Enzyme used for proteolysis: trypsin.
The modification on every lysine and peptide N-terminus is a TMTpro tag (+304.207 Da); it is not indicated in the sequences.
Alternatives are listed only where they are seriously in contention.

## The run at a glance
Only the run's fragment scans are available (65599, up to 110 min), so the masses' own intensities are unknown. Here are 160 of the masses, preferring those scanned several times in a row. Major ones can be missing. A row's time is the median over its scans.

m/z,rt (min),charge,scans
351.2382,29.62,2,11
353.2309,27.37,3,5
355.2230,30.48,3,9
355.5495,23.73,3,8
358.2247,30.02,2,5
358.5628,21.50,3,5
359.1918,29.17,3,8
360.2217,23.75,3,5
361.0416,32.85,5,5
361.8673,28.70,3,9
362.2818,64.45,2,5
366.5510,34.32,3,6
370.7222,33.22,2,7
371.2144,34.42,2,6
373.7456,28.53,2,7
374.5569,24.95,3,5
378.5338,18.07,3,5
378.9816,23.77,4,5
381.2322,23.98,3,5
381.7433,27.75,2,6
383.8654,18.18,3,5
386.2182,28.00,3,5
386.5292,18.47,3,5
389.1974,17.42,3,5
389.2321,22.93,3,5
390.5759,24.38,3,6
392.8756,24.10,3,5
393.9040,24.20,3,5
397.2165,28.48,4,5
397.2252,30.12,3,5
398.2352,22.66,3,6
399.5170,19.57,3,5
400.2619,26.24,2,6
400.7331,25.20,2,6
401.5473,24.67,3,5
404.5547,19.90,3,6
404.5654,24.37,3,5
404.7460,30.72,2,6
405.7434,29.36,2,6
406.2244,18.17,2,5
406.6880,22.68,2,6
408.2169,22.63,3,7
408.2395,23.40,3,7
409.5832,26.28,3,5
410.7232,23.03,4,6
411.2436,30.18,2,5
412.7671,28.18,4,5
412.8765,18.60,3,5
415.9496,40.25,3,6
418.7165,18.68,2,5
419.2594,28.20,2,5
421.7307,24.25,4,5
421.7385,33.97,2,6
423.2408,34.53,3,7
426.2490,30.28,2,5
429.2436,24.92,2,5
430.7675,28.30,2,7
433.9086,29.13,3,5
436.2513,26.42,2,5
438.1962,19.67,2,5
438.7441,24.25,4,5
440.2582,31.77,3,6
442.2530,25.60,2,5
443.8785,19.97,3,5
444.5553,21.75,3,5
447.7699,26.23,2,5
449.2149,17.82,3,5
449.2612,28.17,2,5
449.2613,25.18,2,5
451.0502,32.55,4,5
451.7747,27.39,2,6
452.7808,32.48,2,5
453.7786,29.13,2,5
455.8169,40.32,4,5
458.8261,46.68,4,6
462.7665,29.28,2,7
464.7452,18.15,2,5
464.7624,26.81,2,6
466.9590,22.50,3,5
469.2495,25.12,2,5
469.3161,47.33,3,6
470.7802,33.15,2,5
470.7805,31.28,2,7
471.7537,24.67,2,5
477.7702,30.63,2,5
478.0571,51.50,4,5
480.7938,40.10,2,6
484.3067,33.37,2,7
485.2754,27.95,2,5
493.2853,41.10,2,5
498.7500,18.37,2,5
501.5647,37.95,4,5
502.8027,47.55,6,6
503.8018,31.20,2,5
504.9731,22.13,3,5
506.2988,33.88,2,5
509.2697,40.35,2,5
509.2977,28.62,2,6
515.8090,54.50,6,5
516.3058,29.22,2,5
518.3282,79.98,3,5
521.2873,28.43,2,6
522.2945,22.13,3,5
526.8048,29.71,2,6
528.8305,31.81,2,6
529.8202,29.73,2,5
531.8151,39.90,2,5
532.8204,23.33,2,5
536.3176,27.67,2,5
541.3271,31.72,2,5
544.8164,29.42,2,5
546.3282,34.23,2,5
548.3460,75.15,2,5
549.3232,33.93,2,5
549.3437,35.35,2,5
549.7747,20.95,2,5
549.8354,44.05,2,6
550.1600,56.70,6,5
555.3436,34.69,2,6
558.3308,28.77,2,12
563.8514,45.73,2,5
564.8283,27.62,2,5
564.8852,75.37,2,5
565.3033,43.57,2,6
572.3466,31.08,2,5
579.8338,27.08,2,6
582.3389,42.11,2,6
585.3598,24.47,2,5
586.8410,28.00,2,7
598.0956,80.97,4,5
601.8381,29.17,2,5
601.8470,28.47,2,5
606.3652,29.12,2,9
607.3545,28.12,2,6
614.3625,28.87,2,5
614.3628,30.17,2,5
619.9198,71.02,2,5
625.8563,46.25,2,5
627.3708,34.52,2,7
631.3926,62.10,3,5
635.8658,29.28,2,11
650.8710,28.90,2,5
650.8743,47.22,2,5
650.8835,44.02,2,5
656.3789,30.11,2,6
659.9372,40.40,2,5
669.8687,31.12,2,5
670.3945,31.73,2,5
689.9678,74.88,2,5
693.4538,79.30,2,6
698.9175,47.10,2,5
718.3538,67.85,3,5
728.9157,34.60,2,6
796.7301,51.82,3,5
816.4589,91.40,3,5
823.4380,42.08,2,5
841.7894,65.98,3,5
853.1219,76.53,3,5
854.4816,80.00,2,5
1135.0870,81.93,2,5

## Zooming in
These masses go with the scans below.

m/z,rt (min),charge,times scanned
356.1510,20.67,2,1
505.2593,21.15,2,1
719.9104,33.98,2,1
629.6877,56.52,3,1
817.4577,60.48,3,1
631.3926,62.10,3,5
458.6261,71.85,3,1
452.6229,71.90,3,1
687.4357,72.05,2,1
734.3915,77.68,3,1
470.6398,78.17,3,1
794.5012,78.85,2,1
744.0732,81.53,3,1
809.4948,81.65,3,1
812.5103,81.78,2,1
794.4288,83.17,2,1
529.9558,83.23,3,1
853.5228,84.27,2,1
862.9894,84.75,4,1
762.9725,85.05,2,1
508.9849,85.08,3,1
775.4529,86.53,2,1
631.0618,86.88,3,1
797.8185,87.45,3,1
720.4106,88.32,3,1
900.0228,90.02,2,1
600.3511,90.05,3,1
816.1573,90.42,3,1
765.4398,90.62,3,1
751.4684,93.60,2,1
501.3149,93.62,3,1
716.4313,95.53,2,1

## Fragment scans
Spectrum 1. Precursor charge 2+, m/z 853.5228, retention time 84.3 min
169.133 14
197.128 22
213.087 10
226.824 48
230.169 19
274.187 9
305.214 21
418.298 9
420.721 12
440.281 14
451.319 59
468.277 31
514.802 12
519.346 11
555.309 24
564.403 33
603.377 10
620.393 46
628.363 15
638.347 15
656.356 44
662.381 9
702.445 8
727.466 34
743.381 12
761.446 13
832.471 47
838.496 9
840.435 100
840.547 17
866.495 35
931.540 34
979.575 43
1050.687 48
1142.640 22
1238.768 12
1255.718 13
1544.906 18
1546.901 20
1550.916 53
Best candidate: YSTPLLYLK - 99%
Labelled peaks: tag ion = 305.214; a1 = 440.281; y1 = 451.319; b1 = 468.277; b2 = 555.309; y2 = 564.403; a3 = 628.363; b3-H2O = 638.347; b3 = 656.356; y3 = 727.466; a5 = 838.496; y4 = 840.547; b5 = 866.495; b6 = 979.575; y6 = 1050.687; b7 = 1142.640; y8 = 1238.768; b8 = 1255.718

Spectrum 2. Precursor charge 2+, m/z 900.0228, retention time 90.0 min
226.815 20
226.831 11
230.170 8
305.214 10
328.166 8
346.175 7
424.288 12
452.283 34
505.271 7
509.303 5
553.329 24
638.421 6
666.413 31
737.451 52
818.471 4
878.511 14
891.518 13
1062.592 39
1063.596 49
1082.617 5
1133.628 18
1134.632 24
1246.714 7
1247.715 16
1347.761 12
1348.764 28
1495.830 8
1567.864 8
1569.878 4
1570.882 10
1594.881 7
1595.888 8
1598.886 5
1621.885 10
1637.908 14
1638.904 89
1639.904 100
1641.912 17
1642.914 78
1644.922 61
Best candidate: FTLAPFTLVGATTR - 99%
Labelled peaks: tag ion = 305.214; internal PFT-H2O = 328.166; internal PFT = 346.175; a1 = 424.288; b1 = 452.283; y5 = 505.271; b2 = 553.329; a3 = 638.421; b3 = 666.413; b4 = 737.451; y8 = 818.471; y10 = 1062.592; y10+i = 1063.596; b7 = 1082.617; y11 = 1133.628; y11+i = 1134.632; y12 = 1246.714; y13 = 1347.761

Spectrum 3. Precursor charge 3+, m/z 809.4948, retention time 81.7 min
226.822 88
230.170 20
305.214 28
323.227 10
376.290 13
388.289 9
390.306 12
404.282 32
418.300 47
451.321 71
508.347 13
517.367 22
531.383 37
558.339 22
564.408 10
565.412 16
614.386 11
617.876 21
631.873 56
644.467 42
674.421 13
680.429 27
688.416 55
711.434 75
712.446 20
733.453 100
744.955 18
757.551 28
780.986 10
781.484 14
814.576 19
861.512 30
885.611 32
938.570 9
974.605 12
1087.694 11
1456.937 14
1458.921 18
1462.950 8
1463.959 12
Best candidate: KTYNFLIAGVPYK - 85%
Labelled peaks: tag ion = 305.214; y1 = 451.321; b4²⁺ = 558.339; y2 = 614.386; b5²⁺ = 631.873; b6²⁺ = 688.416; y3 = 711.434; b7²⁺ = 744.955; y6 = 938.570
Probable second peptide in the scan: IILLGAPGAGK, 2+, precursor 809.53. Ions: b2 = 531.383; b3 = 644.467; y5 = 733.453; b4 = 757.551; b5 = 814.576; y7 = 861.512; b6 = 885.611

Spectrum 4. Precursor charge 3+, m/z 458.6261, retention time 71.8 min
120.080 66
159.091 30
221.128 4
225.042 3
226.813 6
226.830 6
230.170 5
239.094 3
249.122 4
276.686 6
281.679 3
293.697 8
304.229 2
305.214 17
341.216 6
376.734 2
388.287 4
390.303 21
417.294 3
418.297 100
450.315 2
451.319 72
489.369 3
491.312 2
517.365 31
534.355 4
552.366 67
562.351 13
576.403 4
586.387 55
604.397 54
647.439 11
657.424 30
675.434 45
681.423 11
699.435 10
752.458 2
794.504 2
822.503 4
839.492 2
Best candidate: IVSAFTK - 98%
Labelled peaks: immonium F = 120.080; internal FT-CO = 221.128; internal FT = 249.122; y2²⁺ = 276.686; tag ion = 305.214; y3-H2O²⁺ = 341.216; y4-H2O²⁺ = 376.734; a1 = 390.303; b1 = 418.297; y1 = 451.319; a2 = 489.369; b2 = 517.365; y2-H2O = 534.355; y2 = 552.366; a3 = 576.403; b3-H2O = 586.387; b3 = 604.397; a4 = 647.439; b4-H2O = 657.424; b4 = 675.434; y3-H2O = 681.423; y3 = 699.435; y4-H2O = 752.458; a5 = 794.504; b5 = 822.503; y5-H2O = 839.492

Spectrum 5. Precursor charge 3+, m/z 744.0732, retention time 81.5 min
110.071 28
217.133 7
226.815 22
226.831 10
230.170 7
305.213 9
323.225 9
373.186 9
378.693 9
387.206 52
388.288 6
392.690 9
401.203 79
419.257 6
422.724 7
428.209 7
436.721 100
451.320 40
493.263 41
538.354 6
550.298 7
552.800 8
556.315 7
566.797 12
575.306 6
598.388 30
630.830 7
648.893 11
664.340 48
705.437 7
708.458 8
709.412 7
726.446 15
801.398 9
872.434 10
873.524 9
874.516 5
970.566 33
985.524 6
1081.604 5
Best candidate: MNNHALFQPFQFK - 99%
Labelled peaks: immonium H = 110.071; tag ion = 305.213; internal FQP = 373.186; b4-NH3²⁺ = 392.690; b4²⁺ = 401.203; b5-NH3²⁺ = 428.209; b5²⁺ = 436.721; y1 = 451.320; b6²⁺ = 493.263; b2 = 550.298; b7²⁺ = 566.797; y2 = 598.388; b8²⁺ = 630.830; b3 = 664.340; y3 = 726.446; b4 = 801.398; b5 = 872.434; y5 = 970.566; b6 = 985.524; y6-NH3 = 1081.604

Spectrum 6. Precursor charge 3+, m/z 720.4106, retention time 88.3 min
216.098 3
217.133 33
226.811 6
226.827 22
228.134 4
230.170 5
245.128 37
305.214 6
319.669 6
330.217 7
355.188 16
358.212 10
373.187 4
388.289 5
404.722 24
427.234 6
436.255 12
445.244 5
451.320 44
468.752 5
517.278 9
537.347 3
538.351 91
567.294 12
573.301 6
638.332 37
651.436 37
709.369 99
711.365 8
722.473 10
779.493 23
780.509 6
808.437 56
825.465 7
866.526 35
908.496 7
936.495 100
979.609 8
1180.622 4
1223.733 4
Best candidate: MMAAVQPFISGAISK - 99%
Labelled peaks: internal SGA = 216.098; internal PF-CO = 217.133; internal VQ = 228.134; internal PF = 245.128; tag ion = 305.214; internal PFI = 358.212; internal QPF = 373.187; b1 = 436.255; internal PFIS = 445.244; y1 = 451.320; y2 = 538.351; b2 = 567.294; internal PFISGA = 573.301; b3 = 638.332; y3 = 651.436; b4 = 709.369; y4 = 722.473; y5 = 779.493; b5 = 808.437; y6 = 866.526; a6 = 908.496; b6 = 936.495; y7 = 979.609; b8 = 1180.622; y9 = 1223.733

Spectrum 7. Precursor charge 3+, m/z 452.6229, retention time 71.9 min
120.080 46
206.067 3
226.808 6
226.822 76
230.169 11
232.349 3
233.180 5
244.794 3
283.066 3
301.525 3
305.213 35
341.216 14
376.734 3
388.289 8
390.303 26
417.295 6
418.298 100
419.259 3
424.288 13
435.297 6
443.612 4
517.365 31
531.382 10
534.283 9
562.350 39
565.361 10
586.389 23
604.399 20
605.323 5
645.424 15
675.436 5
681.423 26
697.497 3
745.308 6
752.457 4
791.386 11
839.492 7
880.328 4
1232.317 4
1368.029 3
Compared with scan 4, this peptide measures about 18.01 Da lighter. Recurring here: scan 4's b1, b2, b3 and b4. Moved by the same mass: that scan's y3 to 681.423.
Best candidate: IVSAFT[Dehydrated]K - 90%
Labelled peaks: immonium F = 120.080; tag ion = 305.213; y3²⁺ = 341.216; y4²⁺ = 376.734; a1 = 390.303; b1 = 418.298; b2 = 517.365; b3-H2O = 586.389; b3 = 604.399; b4 = 675.436; y3 = 681.423; y4 = 752.457; y5 = 839.492

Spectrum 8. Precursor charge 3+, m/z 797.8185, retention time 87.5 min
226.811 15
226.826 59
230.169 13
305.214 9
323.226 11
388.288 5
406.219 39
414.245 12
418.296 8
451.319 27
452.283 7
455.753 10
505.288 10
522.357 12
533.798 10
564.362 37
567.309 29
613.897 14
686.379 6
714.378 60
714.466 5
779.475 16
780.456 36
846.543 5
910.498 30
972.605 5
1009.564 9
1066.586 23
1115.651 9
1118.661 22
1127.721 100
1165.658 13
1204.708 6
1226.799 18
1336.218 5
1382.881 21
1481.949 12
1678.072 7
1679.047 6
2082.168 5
Best candidate: FDFPVVGVVPAIKPAAR - 99%
Labelled peaks: tag ion = 305.214; y4 = 414.245; b1 = 452.283; y8²⁺ = 564.362; b2 = 567.309; y9²⁺ = 613.897; a3 = 686.379; b3 = 714.378; y5 = 846.543; b5 = 910.498; b6 = 1009.564; b7 = 1066.586; y8 = 1127.721; b8 = 1165.658; y9 = 1226.799; y11 = 1382.881; y12 = 1481.949; y14 = 1678.072

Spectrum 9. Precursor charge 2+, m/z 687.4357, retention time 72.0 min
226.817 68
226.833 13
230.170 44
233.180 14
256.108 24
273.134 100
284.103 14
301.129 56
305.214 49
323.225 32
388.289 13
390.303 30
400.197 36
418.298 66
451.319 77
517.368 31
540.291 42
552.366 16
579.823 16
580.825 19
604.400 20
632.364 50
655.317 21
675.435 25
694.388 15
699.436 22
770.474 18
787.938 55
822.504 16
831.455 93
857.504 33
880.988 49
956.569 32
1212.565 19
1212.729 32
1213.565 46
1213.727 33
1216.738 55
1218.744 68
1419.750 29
Same neutral mass as scan 4, at another charge and at about the same time. Shared peaks include scan 4's b1, b2, b3, b4, b5, y1, y2 and y3.
Best candidate: IVSAFTK - 99%
Labelled peaks: tag ion = 305.214; a1 = 390.303; b1 = 418.298; y1 = 451.319; b2 = 517.368; y2 = 552.366; b3 = 604.400; b4 = 675.435; y3 = 699.436; y4 = 770.474; b5 = 822.504; y5 = 857.504; y6 = 956.569

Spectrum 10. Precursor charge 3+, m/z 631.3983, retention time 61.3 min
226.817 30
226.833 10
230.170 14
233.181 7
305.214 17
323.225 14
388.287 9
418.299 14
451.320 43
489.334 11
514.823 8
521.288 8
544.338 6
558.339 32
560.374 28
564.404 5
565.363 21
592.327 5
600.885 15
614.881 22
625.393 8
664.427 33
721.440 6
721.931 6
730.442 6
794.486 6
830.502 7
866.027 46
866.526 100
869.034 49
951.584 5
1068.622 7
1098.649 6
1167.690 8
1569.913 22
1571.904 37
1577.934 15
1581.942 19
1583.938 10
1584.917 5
Best candidate: GKFSSIVNK - 99%
Labelled peaks: tag ion = 305.214; y1 = 451.320; b4²⁺ = 514.823; b5²⁺ = 558.339; y2 = 565.363; b6²⁺ = 614.881; p-H2O³⁺ = 625.393; y3 = 664.427; b8²⁺ = 721.440; y6 = 951.584; y7 = 1098.649

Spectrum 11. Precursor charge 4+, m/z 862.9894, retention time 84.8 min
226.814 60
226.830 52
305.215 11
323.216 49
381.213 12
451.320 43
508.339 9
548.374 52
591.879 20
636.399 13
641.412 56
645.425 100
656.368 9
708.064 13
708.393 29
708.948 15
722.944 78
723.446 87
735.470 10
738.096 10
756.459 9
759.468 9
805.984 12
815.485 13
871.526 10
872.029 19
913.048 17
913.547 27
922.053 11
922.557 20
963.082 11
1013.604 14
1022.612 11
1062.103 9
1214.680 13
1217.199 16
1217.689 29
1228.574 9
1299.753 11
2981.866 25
Best candidate: KQGLFVYPSLTVTWDGSTTNPPK - 90%
Labelled peaks: tag ion = 305.215; y3²⁺ = 323.216; y1 = 451.320; y2 = 548.374; b5²⁺ = 591.879; b6²⁺ = 641.412; y3 = 645.425; b7²⁺ = 722.944; b7²⁺+i = 723.446; y4 = 759.468; b9-H2O²⁺ = 805.984; b10²⁺ = 871.526; b10²⁺+i = 872.029; b11-H2O²⁺ = 913.048; b11-NH3²⁺ = 913.547; b11²⁺ = 922.053; b11²⁺+i = 922.557; b12-NH3²⁺ = 963.082; b13-NH3²⁺ = 1013.604

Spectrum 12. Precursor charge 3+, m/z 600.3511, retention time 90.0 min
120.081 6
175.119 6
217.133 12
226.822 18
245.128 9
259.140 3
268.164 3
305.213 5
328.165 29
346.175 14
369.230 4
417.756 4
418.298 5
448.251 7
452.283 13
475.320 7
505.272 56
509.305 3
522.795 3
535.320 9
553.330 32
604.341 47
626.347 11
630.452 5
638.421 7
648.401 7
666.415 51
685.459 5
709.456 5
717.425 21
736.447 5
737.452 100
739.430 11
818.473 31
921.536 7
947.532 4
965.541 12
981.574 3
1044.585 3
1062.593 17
Same neutral mass as scan 2, at another charge and at about the same time. The peaks in common include that scan's b1, b2, b3, b4, y5, y8 and y10.
Best candidate: FTLAPFTLVGATTR - 99%
Labelled peaks: immonium F = 120.081; y1 = 175.119; internal PF-CO = 217.133; internal PF = 245.128; y2-NH3 = 259.140; tag ion = 305.213; internal PFT-H2O = 328.165; internal PFT = 346.175; y4 = 448.251; b1 = 452.283; y5 = 505.272; y10-H2O²⁺ = 522.795; b2-H2O = 535.320; b2 = 553.330; y6 = 604.341; a3 = 638.421; b3-H2O = 648.401; b3 = 666.415; a4 = 709.456; y7 = 717.425; b4 = 737.452; y8 = 818.473; y9-H2O = 947.532; y9 = 965.541; b6 = 981.574; y10-H2O = 1044.585; y10 = 1062.593

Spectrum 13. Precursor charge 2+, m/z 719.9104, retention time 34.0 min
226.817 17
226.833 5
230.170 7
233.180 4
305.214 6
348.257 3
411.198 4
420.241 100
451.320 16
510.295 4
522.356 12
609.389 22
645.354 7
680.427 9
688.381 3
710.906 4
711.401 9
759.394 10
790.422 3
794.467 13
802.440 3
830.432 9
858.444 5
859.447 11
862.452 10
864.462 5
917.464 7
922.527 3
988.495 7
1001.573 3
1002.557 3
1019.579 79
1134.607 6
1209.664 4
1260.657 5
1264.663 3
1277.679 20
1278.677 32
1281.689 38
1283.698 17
Best candidate: DPQNASAK - 99%
Labelled peaks: tag ion = 305.214; internal PQNA = 411.198; b1 = 420.241; y1 = 451.320; y7²⁺ = 510.295; y2 = 522.356; y3 = 609.389; b3 = 645.354; y4 = 680.427; p-H2O²⁺ = 710.906; p-NH3²⁺ = 711.401; b4 = 759.394; y5 = 794.467; a5 = 802.440; b5 = 830.432; b6 = 917.464; y6 = 922.527; b7 = 988.495; y7-H2O = 1001.573; y7-NH3 = 1002.557; y7 = 1019.579

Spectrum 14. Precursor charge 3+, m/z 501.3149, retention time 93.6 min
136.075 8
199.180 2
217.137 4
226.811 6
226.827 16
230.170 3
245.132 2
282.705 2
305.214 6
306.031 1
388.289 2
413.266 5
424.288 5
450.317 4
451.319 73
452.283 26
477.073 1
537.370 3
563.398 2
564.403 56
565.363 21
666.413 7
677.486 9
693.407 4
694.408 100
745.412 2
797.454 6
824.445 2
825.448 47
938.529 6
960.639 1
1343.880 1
Best candidate: FLEMLLK - 98%
Labelled peaks: internal ML-CO = 217.137; internal ML = 245.132; y2²⁺ = 282.705; tag ion = 305.214; a1 = 424.288; y1 = 451.319; b1 = 452.283; a2 = 537.370; y2 = 564.403; b2 = 565.363; a3 = 666.413; y3 = 677.486; b3 = 694.408; a4 = 797.454; b4 = 825.448; b5 = 938.529

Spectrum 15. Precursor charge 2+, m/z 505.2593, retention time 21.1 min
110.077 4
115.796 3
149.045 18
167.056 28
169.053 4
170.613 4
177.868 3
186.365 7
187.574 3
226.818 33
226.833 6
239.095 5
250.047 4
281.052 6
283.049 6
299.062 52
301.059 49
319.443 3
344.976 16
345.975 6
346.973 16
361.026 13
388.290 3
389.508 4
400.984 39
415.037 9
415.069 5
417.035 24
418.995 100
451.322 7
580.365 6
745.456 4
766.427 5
Best candidate: no confident match

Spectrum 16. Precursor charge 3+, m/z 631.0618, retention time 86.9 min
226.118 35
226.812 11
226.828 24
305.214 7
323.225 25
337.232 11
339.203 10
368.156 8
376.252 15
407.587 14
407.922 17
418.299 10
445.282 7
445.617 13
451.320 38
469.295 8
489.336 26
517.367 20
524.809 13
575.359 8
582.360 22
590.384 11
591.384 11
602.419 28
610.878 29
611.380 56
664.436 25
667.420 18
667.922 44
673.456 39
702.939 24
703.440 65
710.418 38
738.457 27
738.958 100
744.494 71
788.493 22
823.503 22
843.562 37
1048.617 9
Best candidate: ALLAAVPQLGAMK - 99%
Labelled peaks: tag ion = 305.214; internal PQL = 339.203; b1 = 376.252; y1 = 451.320; b2 = 489.336; y7²⁺ = 524.809; y2 = 582.360; b3 = 602.419; b4 = 673.456; y4 = 710.418; b5 = 744.494; y5 = 823.503; b6 = 843.562; y7 = 1048.617

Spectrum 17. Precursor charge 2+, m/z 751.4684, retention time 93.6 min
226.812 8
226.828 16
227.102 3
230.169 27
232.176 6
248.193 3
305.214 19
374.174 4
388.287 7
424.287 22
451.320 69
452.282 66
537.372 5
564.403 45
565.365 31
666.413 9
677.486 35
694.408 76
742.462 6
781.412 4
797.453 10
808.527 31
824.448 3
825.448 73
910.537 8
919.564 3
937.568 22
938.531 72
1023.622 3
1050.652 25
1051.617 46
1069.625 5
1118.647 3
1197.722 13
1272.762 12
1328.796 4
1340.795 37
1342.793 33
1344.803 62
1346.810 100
The same neutral mass as scan 14, in a different charge state and at about the same time. Shared peaks include scan 14's b1, b2, b3, b4, b5, y1, y2 and y3.
Best candidate: FLEMLLK - 99%
Labelled peaks: tag ion = 305.214; internal LEM = 374.174; a1 = 424.287; y1 = 451.320; b1 = 452.282; a2 = 537.372; y2 = 564.403; b2 = 565.365; a3 = 666.413; y3 = 677.486; b3 = 694.408; p-H2O²⁺ = 742.462; a4 = 797.453; y4 = 808.527; b4 = 825.448; a5 = 910.537; y5-H2O = 919.564; y5 = 937.568; b5 = 938.531; a6 = 1023.622; y6 = 1050.652; b6 = 1051.617

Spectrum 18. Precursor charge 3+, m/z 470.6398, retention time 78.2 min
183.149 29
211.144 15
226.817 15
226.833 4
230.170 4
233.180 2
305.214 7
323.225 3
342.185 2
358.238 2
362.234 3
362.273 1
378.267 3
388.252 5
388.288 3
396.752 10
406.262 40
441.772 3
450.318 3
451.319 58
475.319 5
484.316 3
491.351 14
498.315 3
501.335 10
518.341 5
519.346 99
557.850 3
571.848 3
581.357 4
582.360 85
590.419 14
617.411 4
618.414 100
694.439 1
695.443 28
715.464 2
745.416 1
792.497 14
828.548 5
Best candidate: TLVPLMK - 99%
Labelled peaks: internal PL-CO = 183.149; internal PL = 211.144; tag ion = 305.214; internal PLM = 342.185; a1 = 378.267; y4²⁺ = 396.752; b1 = 406.262; y1 = 451.319; a2 = 491.351; b2-H2O = 501.335; b2 = 519.346; y2 = 582.360; a3 = 590.419; b3 = 618.414; y3 = 695.443; b4 = 715.464; y4 = 792.497; b5 = 828.548

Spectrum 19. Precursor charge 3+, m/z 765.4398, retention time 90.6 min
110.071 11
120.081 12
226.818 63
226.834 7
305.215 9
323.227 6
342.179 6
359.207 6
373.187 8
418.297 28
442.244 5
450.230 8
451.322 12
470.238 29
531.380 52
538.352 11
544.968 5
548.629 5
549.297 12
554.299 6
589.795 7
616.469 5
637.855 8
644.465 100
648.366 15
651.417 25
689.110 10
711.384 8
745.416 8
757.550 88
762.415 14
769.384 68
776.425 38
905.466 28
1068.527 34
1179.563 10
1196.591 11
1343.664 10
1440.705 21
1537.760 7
Best candidate: LIIIPPFQYEGAVVSSTR - 99%
Labelled peaks: immonium F = 120.081; tag ion = 305.215; internal PPF = 342.179; internal PFQ = 373.187; b1 = 418.297; y4 = 450.230; internal PPFQ = 470.238; b2 = 531.380; y5 = 549.297; y11-H2O²⁺ = 589.795; a3 = 616.469; b3 = 644.465; y6 = 648.366; b4 = 757.550; y14²⁺ = 769.384; y8 = 776.425; y9 = 905.466; y10 = 1068.527; y11-NH3 = 1179.563; y11 = 1196.591; y12 = 1343.664; y13 = 1440.705; y14 = 1537.760

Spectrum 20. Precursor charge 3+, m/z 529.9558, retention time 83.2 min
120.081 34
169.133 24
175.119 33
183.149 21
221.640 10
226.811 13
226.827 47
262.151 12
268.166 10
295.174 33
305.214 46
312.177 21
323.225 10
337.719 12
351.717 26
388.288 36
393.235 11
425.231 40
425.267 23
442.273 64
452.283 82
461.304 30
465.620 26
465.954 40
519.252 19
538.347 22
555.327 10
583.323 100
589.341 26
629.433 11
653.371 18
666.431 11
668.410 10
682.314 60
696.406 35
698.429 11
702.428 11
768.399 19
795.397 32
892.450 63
Best candidate: FMIPLYQESR - 99%
Labelled peaks: immonium F = 120.081; y1 = 175.119; y2 = 262.151; tag ion = 305.214; b1 = 452.283; y4 = 519.252; a2 = 555.327; b2 = 583.323; a3 = 668.410; y5 = 682.314; b3 = 696.406; y6 = 795.397; y7 = 892.450

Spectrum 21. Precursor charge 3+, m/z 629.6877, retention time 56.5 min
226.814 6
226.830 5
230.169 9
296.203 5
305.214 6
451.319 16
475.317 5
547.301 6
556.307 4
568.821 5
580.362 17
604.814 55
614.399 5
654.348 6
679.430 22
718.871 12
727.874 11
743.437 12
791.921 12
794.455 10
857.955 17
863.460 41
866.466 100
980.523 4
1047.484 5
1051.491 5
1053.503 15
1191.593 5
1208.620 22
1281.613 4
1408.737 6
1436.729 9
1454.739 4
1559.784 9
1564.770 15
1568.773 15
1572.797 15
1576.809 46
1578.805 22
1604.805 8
Best candidate: GIREFGEDVEK - 99%
Labelled peaks: tag ion = 305.214; y1 = 451.319; b2 = 475.317; b7²⁺ = 547.301; y2 = 580.362; b8²⁺ = 604.814; b3-NH3 = 614.399; b9²⁺ = 654.348; y3 = 679.430; b10²⁺ = 718.871; b4-NH3 = 743.437; y4 = 794.455; y6 = 980.523; b8-NH3 = 1191.593; b8 = 1208.620; a10 = 1408.737; b10 = 1436.729

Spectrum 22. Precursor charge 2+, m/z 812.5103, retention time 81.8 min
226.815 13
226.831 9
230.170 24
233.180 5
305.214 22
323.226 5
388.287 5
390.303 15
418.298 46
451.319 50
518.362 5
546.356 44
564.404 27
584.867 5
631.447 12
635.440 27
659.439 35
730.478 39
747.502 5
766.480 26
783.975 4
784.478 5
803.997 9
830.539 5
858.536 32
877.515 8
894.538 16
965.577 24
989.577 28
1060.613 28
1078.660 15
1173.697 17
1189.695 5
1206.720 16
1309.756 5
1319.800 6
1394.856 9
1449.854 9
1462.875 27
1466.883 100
Best candidate: LQLAQMALK - 99%
Labelled peaks: tag ion = 305.214; a1 = 390.303; b1 = 418.298; y1 = 451.319; a2 = 518.362; b2 = 546.356; y2 = 564.404; a3 = 631.447; y3 = 635.440; b3 = 659.439; b4 = 730.478; y4 = 766.480; p-NH3²⁺ = 803.997; a5 = 830.539; b5 = 858.536; y5-NH3 = 877.515; y5 = 894.538; y6 = 965.577; b6 = 989.577; b7 = 1060.613; y7 = 1078.660; b8 = 1173.697; y8-NH3 = 1189.695; y8 = 1206.720

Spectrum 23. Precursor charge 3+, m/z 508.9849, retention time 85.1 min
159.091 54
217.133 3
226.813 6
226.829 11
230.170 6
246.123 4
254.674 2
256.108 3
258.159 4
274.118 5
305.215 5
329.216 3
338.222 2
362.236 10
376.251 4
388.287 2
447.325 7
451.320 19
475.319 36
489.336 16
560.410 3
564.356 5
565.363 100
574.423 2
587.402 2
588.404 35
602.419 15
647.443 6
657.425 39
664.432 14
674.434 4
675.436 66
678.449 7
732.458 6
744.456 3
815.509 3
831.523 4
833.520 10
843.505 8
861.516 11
Best candidate: GILSWVGGK - 99%
Labelled peaks: immonium W = 159.091; internal SW-CO = 246.123; y2²⁺ = 254.674; internal SW-H2O = 256.108; internal SW = 274.118; tag ion = 305.215; b1 = 362.236; a2 = 447.325; y1 = 451.320; b2 = 475.319; a3 = 560.410; y3 = 565.363; b3 = 588.404; a4 = 647.443; b4-H2O = 657.425; y4 = 664.432; b4 = 675.436; a5 = 833.520; b5-H2O = 843.505; b5 = 861.516

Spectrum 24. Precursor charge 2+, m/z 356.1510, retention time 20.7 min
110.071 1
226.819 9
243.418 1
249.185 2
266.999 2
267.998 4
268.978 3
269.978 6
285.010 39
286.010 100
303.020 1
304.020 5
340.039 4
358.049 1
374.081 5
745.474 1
Best candidate: unassigned

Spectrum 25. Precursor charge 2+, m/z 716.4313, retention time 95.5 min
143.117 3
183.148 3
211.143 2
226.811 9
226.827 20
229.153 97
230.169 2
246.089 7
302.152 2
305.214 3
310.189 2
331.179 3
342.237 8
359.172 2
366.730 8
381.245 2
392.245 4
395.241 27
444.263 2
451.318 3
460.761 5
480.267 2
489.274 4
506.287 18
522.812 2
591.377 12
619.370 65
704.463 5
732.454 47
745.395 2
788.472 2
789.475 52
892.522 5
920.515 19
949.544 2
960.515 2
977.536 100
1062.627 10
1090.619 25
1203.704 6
Best candidate: SNLIGMGILPL - 99%
Labelled peaks: y2-H2O = 211.143; y2 = 229.153; internal GMG = 246.089; internal IGM = 302.152; tag ion = 305.214; y3 = 342.237; internal IGMG = 359.172; internal GILP = 381.245; b1 = 392.245; b2 = 506.287; a3 = 591.377; b3 = 619.370; a4 = 704.463; b4 = 732.454; b5 = 789.475; a6 = 892.522; b6 = 920.515; a7 = 949.544; b7-NH3 = 960.515; b7 = 977.536; a8 = 1062.627; b8 = 1090.619; b9 = 1203.704

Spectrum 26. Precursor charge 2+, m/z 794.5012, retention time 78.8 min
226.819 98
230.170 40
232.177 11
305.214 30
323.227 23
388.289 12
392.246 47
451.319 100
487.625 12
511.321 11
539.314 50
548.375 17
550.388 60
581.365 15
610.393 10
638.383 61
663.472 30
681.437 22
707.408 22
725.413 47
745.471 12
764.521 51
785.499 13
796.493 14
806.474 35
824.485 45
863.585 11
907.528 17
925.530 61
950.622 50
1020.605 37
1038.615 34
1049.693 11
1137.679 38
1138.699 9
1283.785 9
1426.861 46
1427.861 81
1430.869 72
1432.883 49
Best candidate: SFVSVTLVK - 99%
Labelled peaks: tag ion = 305.214; b1 = 392.246; y1 = 451.319; a2 = 511.321; b2 = 539.314; y2 = 550.388; a3 = 610.393; b3 = 638.383; y3 = 663.472; b4-H2O = 707.408; b4 = 725.413; y4 = 764.521; p-H2O²⁺ = 785.499; a5 = 796.493; b5-H2O = 806.474; b5 = 824.485; y5 = 863.585; b6-H2O = 907.528; b6 = 925.530; y6 = 950.622; b7-H2O = 1020.605; b7 = 1038.615; y7 = 1049.693; b8 = 1137.679

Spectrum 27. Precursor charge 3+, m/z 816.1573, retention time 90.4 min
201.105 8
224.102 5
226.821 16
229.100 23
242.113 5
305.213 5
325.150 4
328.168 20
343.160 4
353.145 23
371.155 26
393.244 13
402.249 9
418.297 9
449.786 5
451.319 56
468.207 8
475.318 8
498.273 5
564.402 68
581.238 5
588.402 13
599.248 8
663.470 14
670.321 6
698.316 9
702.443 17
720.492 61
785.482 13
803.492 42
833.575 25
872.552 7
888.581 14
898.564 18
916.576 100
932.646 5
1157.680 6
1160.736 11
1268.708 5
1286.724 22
Best candidate: LGLNTLPGSEPMVLGVLK - 99%
Labelled peaks: internal PM-CO = 201.105; internal PGS-H2O = 224.102; internal PM = 229.100; internal PGS = 242.113; tag ion = 305.213; internal PMV = 328.168; internal PGSE = 371.155; b1 = 418.297; y1 = 451.319; internal PGSEP = 468.207; b2 = 475.318; internal PMVLG = 498.273; y2 = 564.402; b3 = 588.402; internal PGSEPM = 599.248; y3 = 663.470; b4 = 702.443; y4 = 720.492; b5-H2O = 785.482; b5 = 803.492; y5 = 833.575; a6 = 888.581; b6-H2O = 898.564; b6 = 916.576; y6 = 932.646; b9 = 1157.680; y8 = 1160.736; b10-H2O = 1268.708; b10 = 1286.724

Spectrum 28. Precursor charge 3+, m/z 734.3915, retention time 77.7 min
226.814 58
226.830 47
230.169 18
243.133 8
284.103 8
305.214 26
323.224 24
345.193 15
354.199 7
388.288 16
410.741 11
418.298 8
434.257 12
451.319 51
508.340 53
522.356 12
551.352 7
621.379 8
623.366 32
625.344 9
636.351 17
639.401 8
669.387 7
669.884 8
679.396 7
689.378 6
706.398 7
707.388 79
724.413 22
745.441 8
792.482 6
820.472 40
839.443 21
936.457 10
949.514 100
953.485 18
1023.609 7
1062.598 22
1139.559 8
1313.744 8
Best candidate: ETTALEIWNDTDGK - 99%
Labelled peaks: internal LE = 243.133; tag ion = 305.214; y4-NH3²⁺ = 354.199; b1 = 434.257; y1 = 451.319; y2 = 508.340; y3 = 623.366; b3 = 636.351; a4 = 679.396; b4-H2O = 689.378; y4-H2O = 706.398; b4 = 707.388; y4 = 724.413; a5 = 792.482; b5 = 820.472; y5 = 839.443; y6-NH3 = 936.457; b6 = 949.514; y6 = 953.485; b7 = 1062.598; y7 = 1139.559

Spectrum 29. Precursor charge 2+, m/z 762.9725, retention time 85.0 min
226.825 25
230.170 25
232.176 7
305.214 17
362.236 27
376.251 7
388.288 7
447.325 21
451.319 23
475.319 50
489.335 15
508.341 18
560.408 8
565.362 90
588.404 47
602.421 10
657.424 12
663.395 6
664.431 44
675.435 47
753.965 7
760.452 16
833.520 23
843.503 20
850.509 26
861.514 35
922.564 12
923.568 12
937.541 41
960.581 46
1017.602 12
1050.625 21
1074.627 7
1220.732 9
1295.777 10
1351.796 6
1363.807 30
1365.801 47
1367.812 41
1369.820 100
Same neutral mass as scan 23, in a different charge state and at about the same time. Recurring here: that scan's b1, b2, b3, b4, b5, y1, y3 and y4.
Best candidate: GILSWVGGK - 99%
Labelled peaks: tag ion = 305.214; b1 = 362.236; a2 = 447.325; y1 = 451.319; b2 = 475.319; y2 = 508.341; a3 = 560.408; y3 = 565.362; b3 = 588.404; b4-H2O = 657.424; y4 = 664.431; b4 = 675.435; p-H2O²⁺ = 753.965; a5 = 833.520; b5-H2O = 843.503; y5 = 850.509; b5 = 861.514; y6 = 937.541; b6 = 960.581; b7 = 1017.602; y7 = 1050.625; b8 = 1074.627

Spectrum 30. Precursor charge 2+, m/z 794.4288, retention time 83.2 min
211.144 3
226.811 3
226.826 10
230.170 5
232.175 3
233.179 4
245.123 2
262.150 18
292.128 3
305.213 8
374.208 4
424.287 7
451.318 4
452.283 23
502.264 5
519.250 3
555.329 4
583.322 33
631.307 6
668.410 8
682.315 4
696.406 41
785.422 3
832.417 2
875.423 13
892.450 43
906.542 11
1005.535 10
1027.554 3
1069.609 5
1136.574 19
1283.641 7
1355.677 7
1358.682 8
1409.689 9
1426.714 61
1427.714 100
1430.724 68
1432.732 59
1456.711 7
Same neutral mass as scan 20, at another charge and at about the same time. Recurring here: scan 20's b1, b2, b3, y2, y4, y5 and y7.
Best candidate: FMIPLYQESR - 99%
Labelled peaks: y2-NH3 = 245.123; y2 = 262.150; tag ion = 305.213; internal PLY = 374.208; a1 = 424.287; b1 = 452.283; internal PLYQ = 502.264; y4 = 519.250; a2 = 555.329; b2 = 583.322; internal PLYQE = 631.307; a3 = 668.410; y5 = 682.315; b3 = 696.406; p-H2O²⁺ = 785.422; y7-NH3 = 875.423; y7 = 892.450; b5 = 906.542; y8 = 1005.535; b6 = 1069.609; y9 = 1136.574

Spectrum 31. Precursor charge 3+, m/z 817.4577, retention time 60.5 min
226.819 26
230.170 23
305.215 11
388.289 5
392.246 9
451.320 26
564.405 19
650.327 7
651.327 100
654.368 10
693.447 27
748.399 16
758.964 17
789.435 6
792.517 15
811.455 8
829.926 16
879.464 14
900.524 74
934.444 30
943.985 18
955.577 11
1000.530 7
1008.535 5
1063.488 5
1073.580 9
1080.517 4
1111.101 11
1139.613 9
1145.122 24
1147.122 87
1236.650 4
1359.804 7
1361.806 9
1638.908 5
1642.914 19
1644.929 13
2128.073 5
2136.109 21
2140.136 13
Best candidate: SSGDPADQ[Deamidated]KYVELK - 99%
Labelled peaks: tag ion = 305.215; b1 = 392.246; y1 = 451.320; y2 = 564.405; b4 = 651.327; y3 = 693.447; b9²⁺ = 748.399; y7²⁺ = 758.964; y4 = 792.517; p-H2O³⁺ = 811.455; b10²⁺ = 829.926; b11²⁺ = 879.464; y10²⁺ = 900.524; b7 = 934.444; b12²⁺ = 943.985; y5 = 955.577; b13²⁺ = 1000.530; internal PADQ[Deamidated]KY = 1008.535; b8 = 1063.488

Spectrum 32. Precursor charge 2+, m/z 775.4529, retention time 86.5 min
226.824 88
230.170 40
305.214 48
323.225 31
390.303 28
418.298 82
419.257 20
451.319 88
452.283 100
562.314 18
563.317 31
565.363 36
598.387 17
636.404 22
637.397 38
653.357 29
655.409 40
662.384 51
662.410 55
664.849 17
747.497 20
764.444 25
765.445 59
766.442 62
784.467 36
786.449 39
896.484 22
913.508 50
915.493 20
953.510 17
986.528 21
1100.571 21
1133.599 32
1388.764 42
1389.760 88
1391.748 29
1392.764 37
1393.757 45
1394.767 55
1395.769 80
Best candidate: NSFLFWK - 99%
Labelled peaks: tag ion = 305.214; b1 = 419.257; y1 = 451.319; y2 = 637.397; b3 = 653.357; b4 = 766.442; y3 = 784.467; b5-NH3 = 896.484; b5 = 913.508
Probable second peptide in the scan: LFAEMGFK, 2+, precursor 775.95. Ions: b2 = 565.363; y2 = 598.387; b3 = 636.404; y3 = 655.409; b4 = 765.445; y4 = 786.449; y5 = 915.493; b6 = 953.510; y6 = 986.528; b7 = 1100.571; y7 = 1133.599

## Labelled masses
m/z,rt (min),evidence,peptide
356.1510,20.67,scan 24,unknown
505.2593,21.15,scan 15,unknown
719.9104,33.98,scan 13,DPQNASAK
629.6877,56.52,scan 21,GIREFGEDVEK
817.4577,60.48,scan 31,SSGDPADQ[Deamidated]KYVELK
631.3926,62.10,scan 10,GKFSSIVNK
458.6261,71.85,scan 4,IVSAFTK
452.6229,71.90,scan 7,IVSAFT[Dehydrated]K
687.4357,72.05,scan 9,IVSAFTK
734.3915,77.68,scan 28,ETTALEIWNDTDGK
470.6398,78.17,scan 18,TLVPLMK
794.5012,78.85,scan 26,SFVSVTLVK
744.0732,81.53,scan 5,MNNHALFQPFQFK
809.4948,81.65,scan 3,KTYNFLIAGVPYK
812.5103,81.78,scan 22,LQLAQMALK
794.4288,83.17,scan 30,FMIPLYQESR
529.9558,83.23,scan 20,FMIPLYQESR
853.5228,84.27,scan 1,YSTPLLYLK
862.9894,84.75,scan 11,KQGLFVYPSLTVTWDGSTTNPPK
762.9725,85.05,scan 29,GILSWVGGK
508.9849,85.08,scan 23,GILSWVGGK
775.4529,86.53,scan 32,NSFLFWK
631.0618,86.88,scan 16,ALLAAVPQLGAMK
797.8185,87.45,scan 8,FDFPVVGVVPAIKPAAR
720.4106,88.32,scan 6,MMAAVQPFISGAISK
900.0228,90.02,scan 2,FTLAPFTLVGATTR
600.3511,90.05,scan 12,FTLAPFTLVGATTR
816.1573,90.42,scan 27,LGLNTLPGSEPMVLGVLK
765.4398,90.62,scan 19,LIIIPPFQYEGAVVSSTR
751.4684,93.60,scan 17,FLEMLLK
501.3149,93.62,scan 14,FLEMLLK
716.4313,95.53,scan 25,SNLIGMGILPL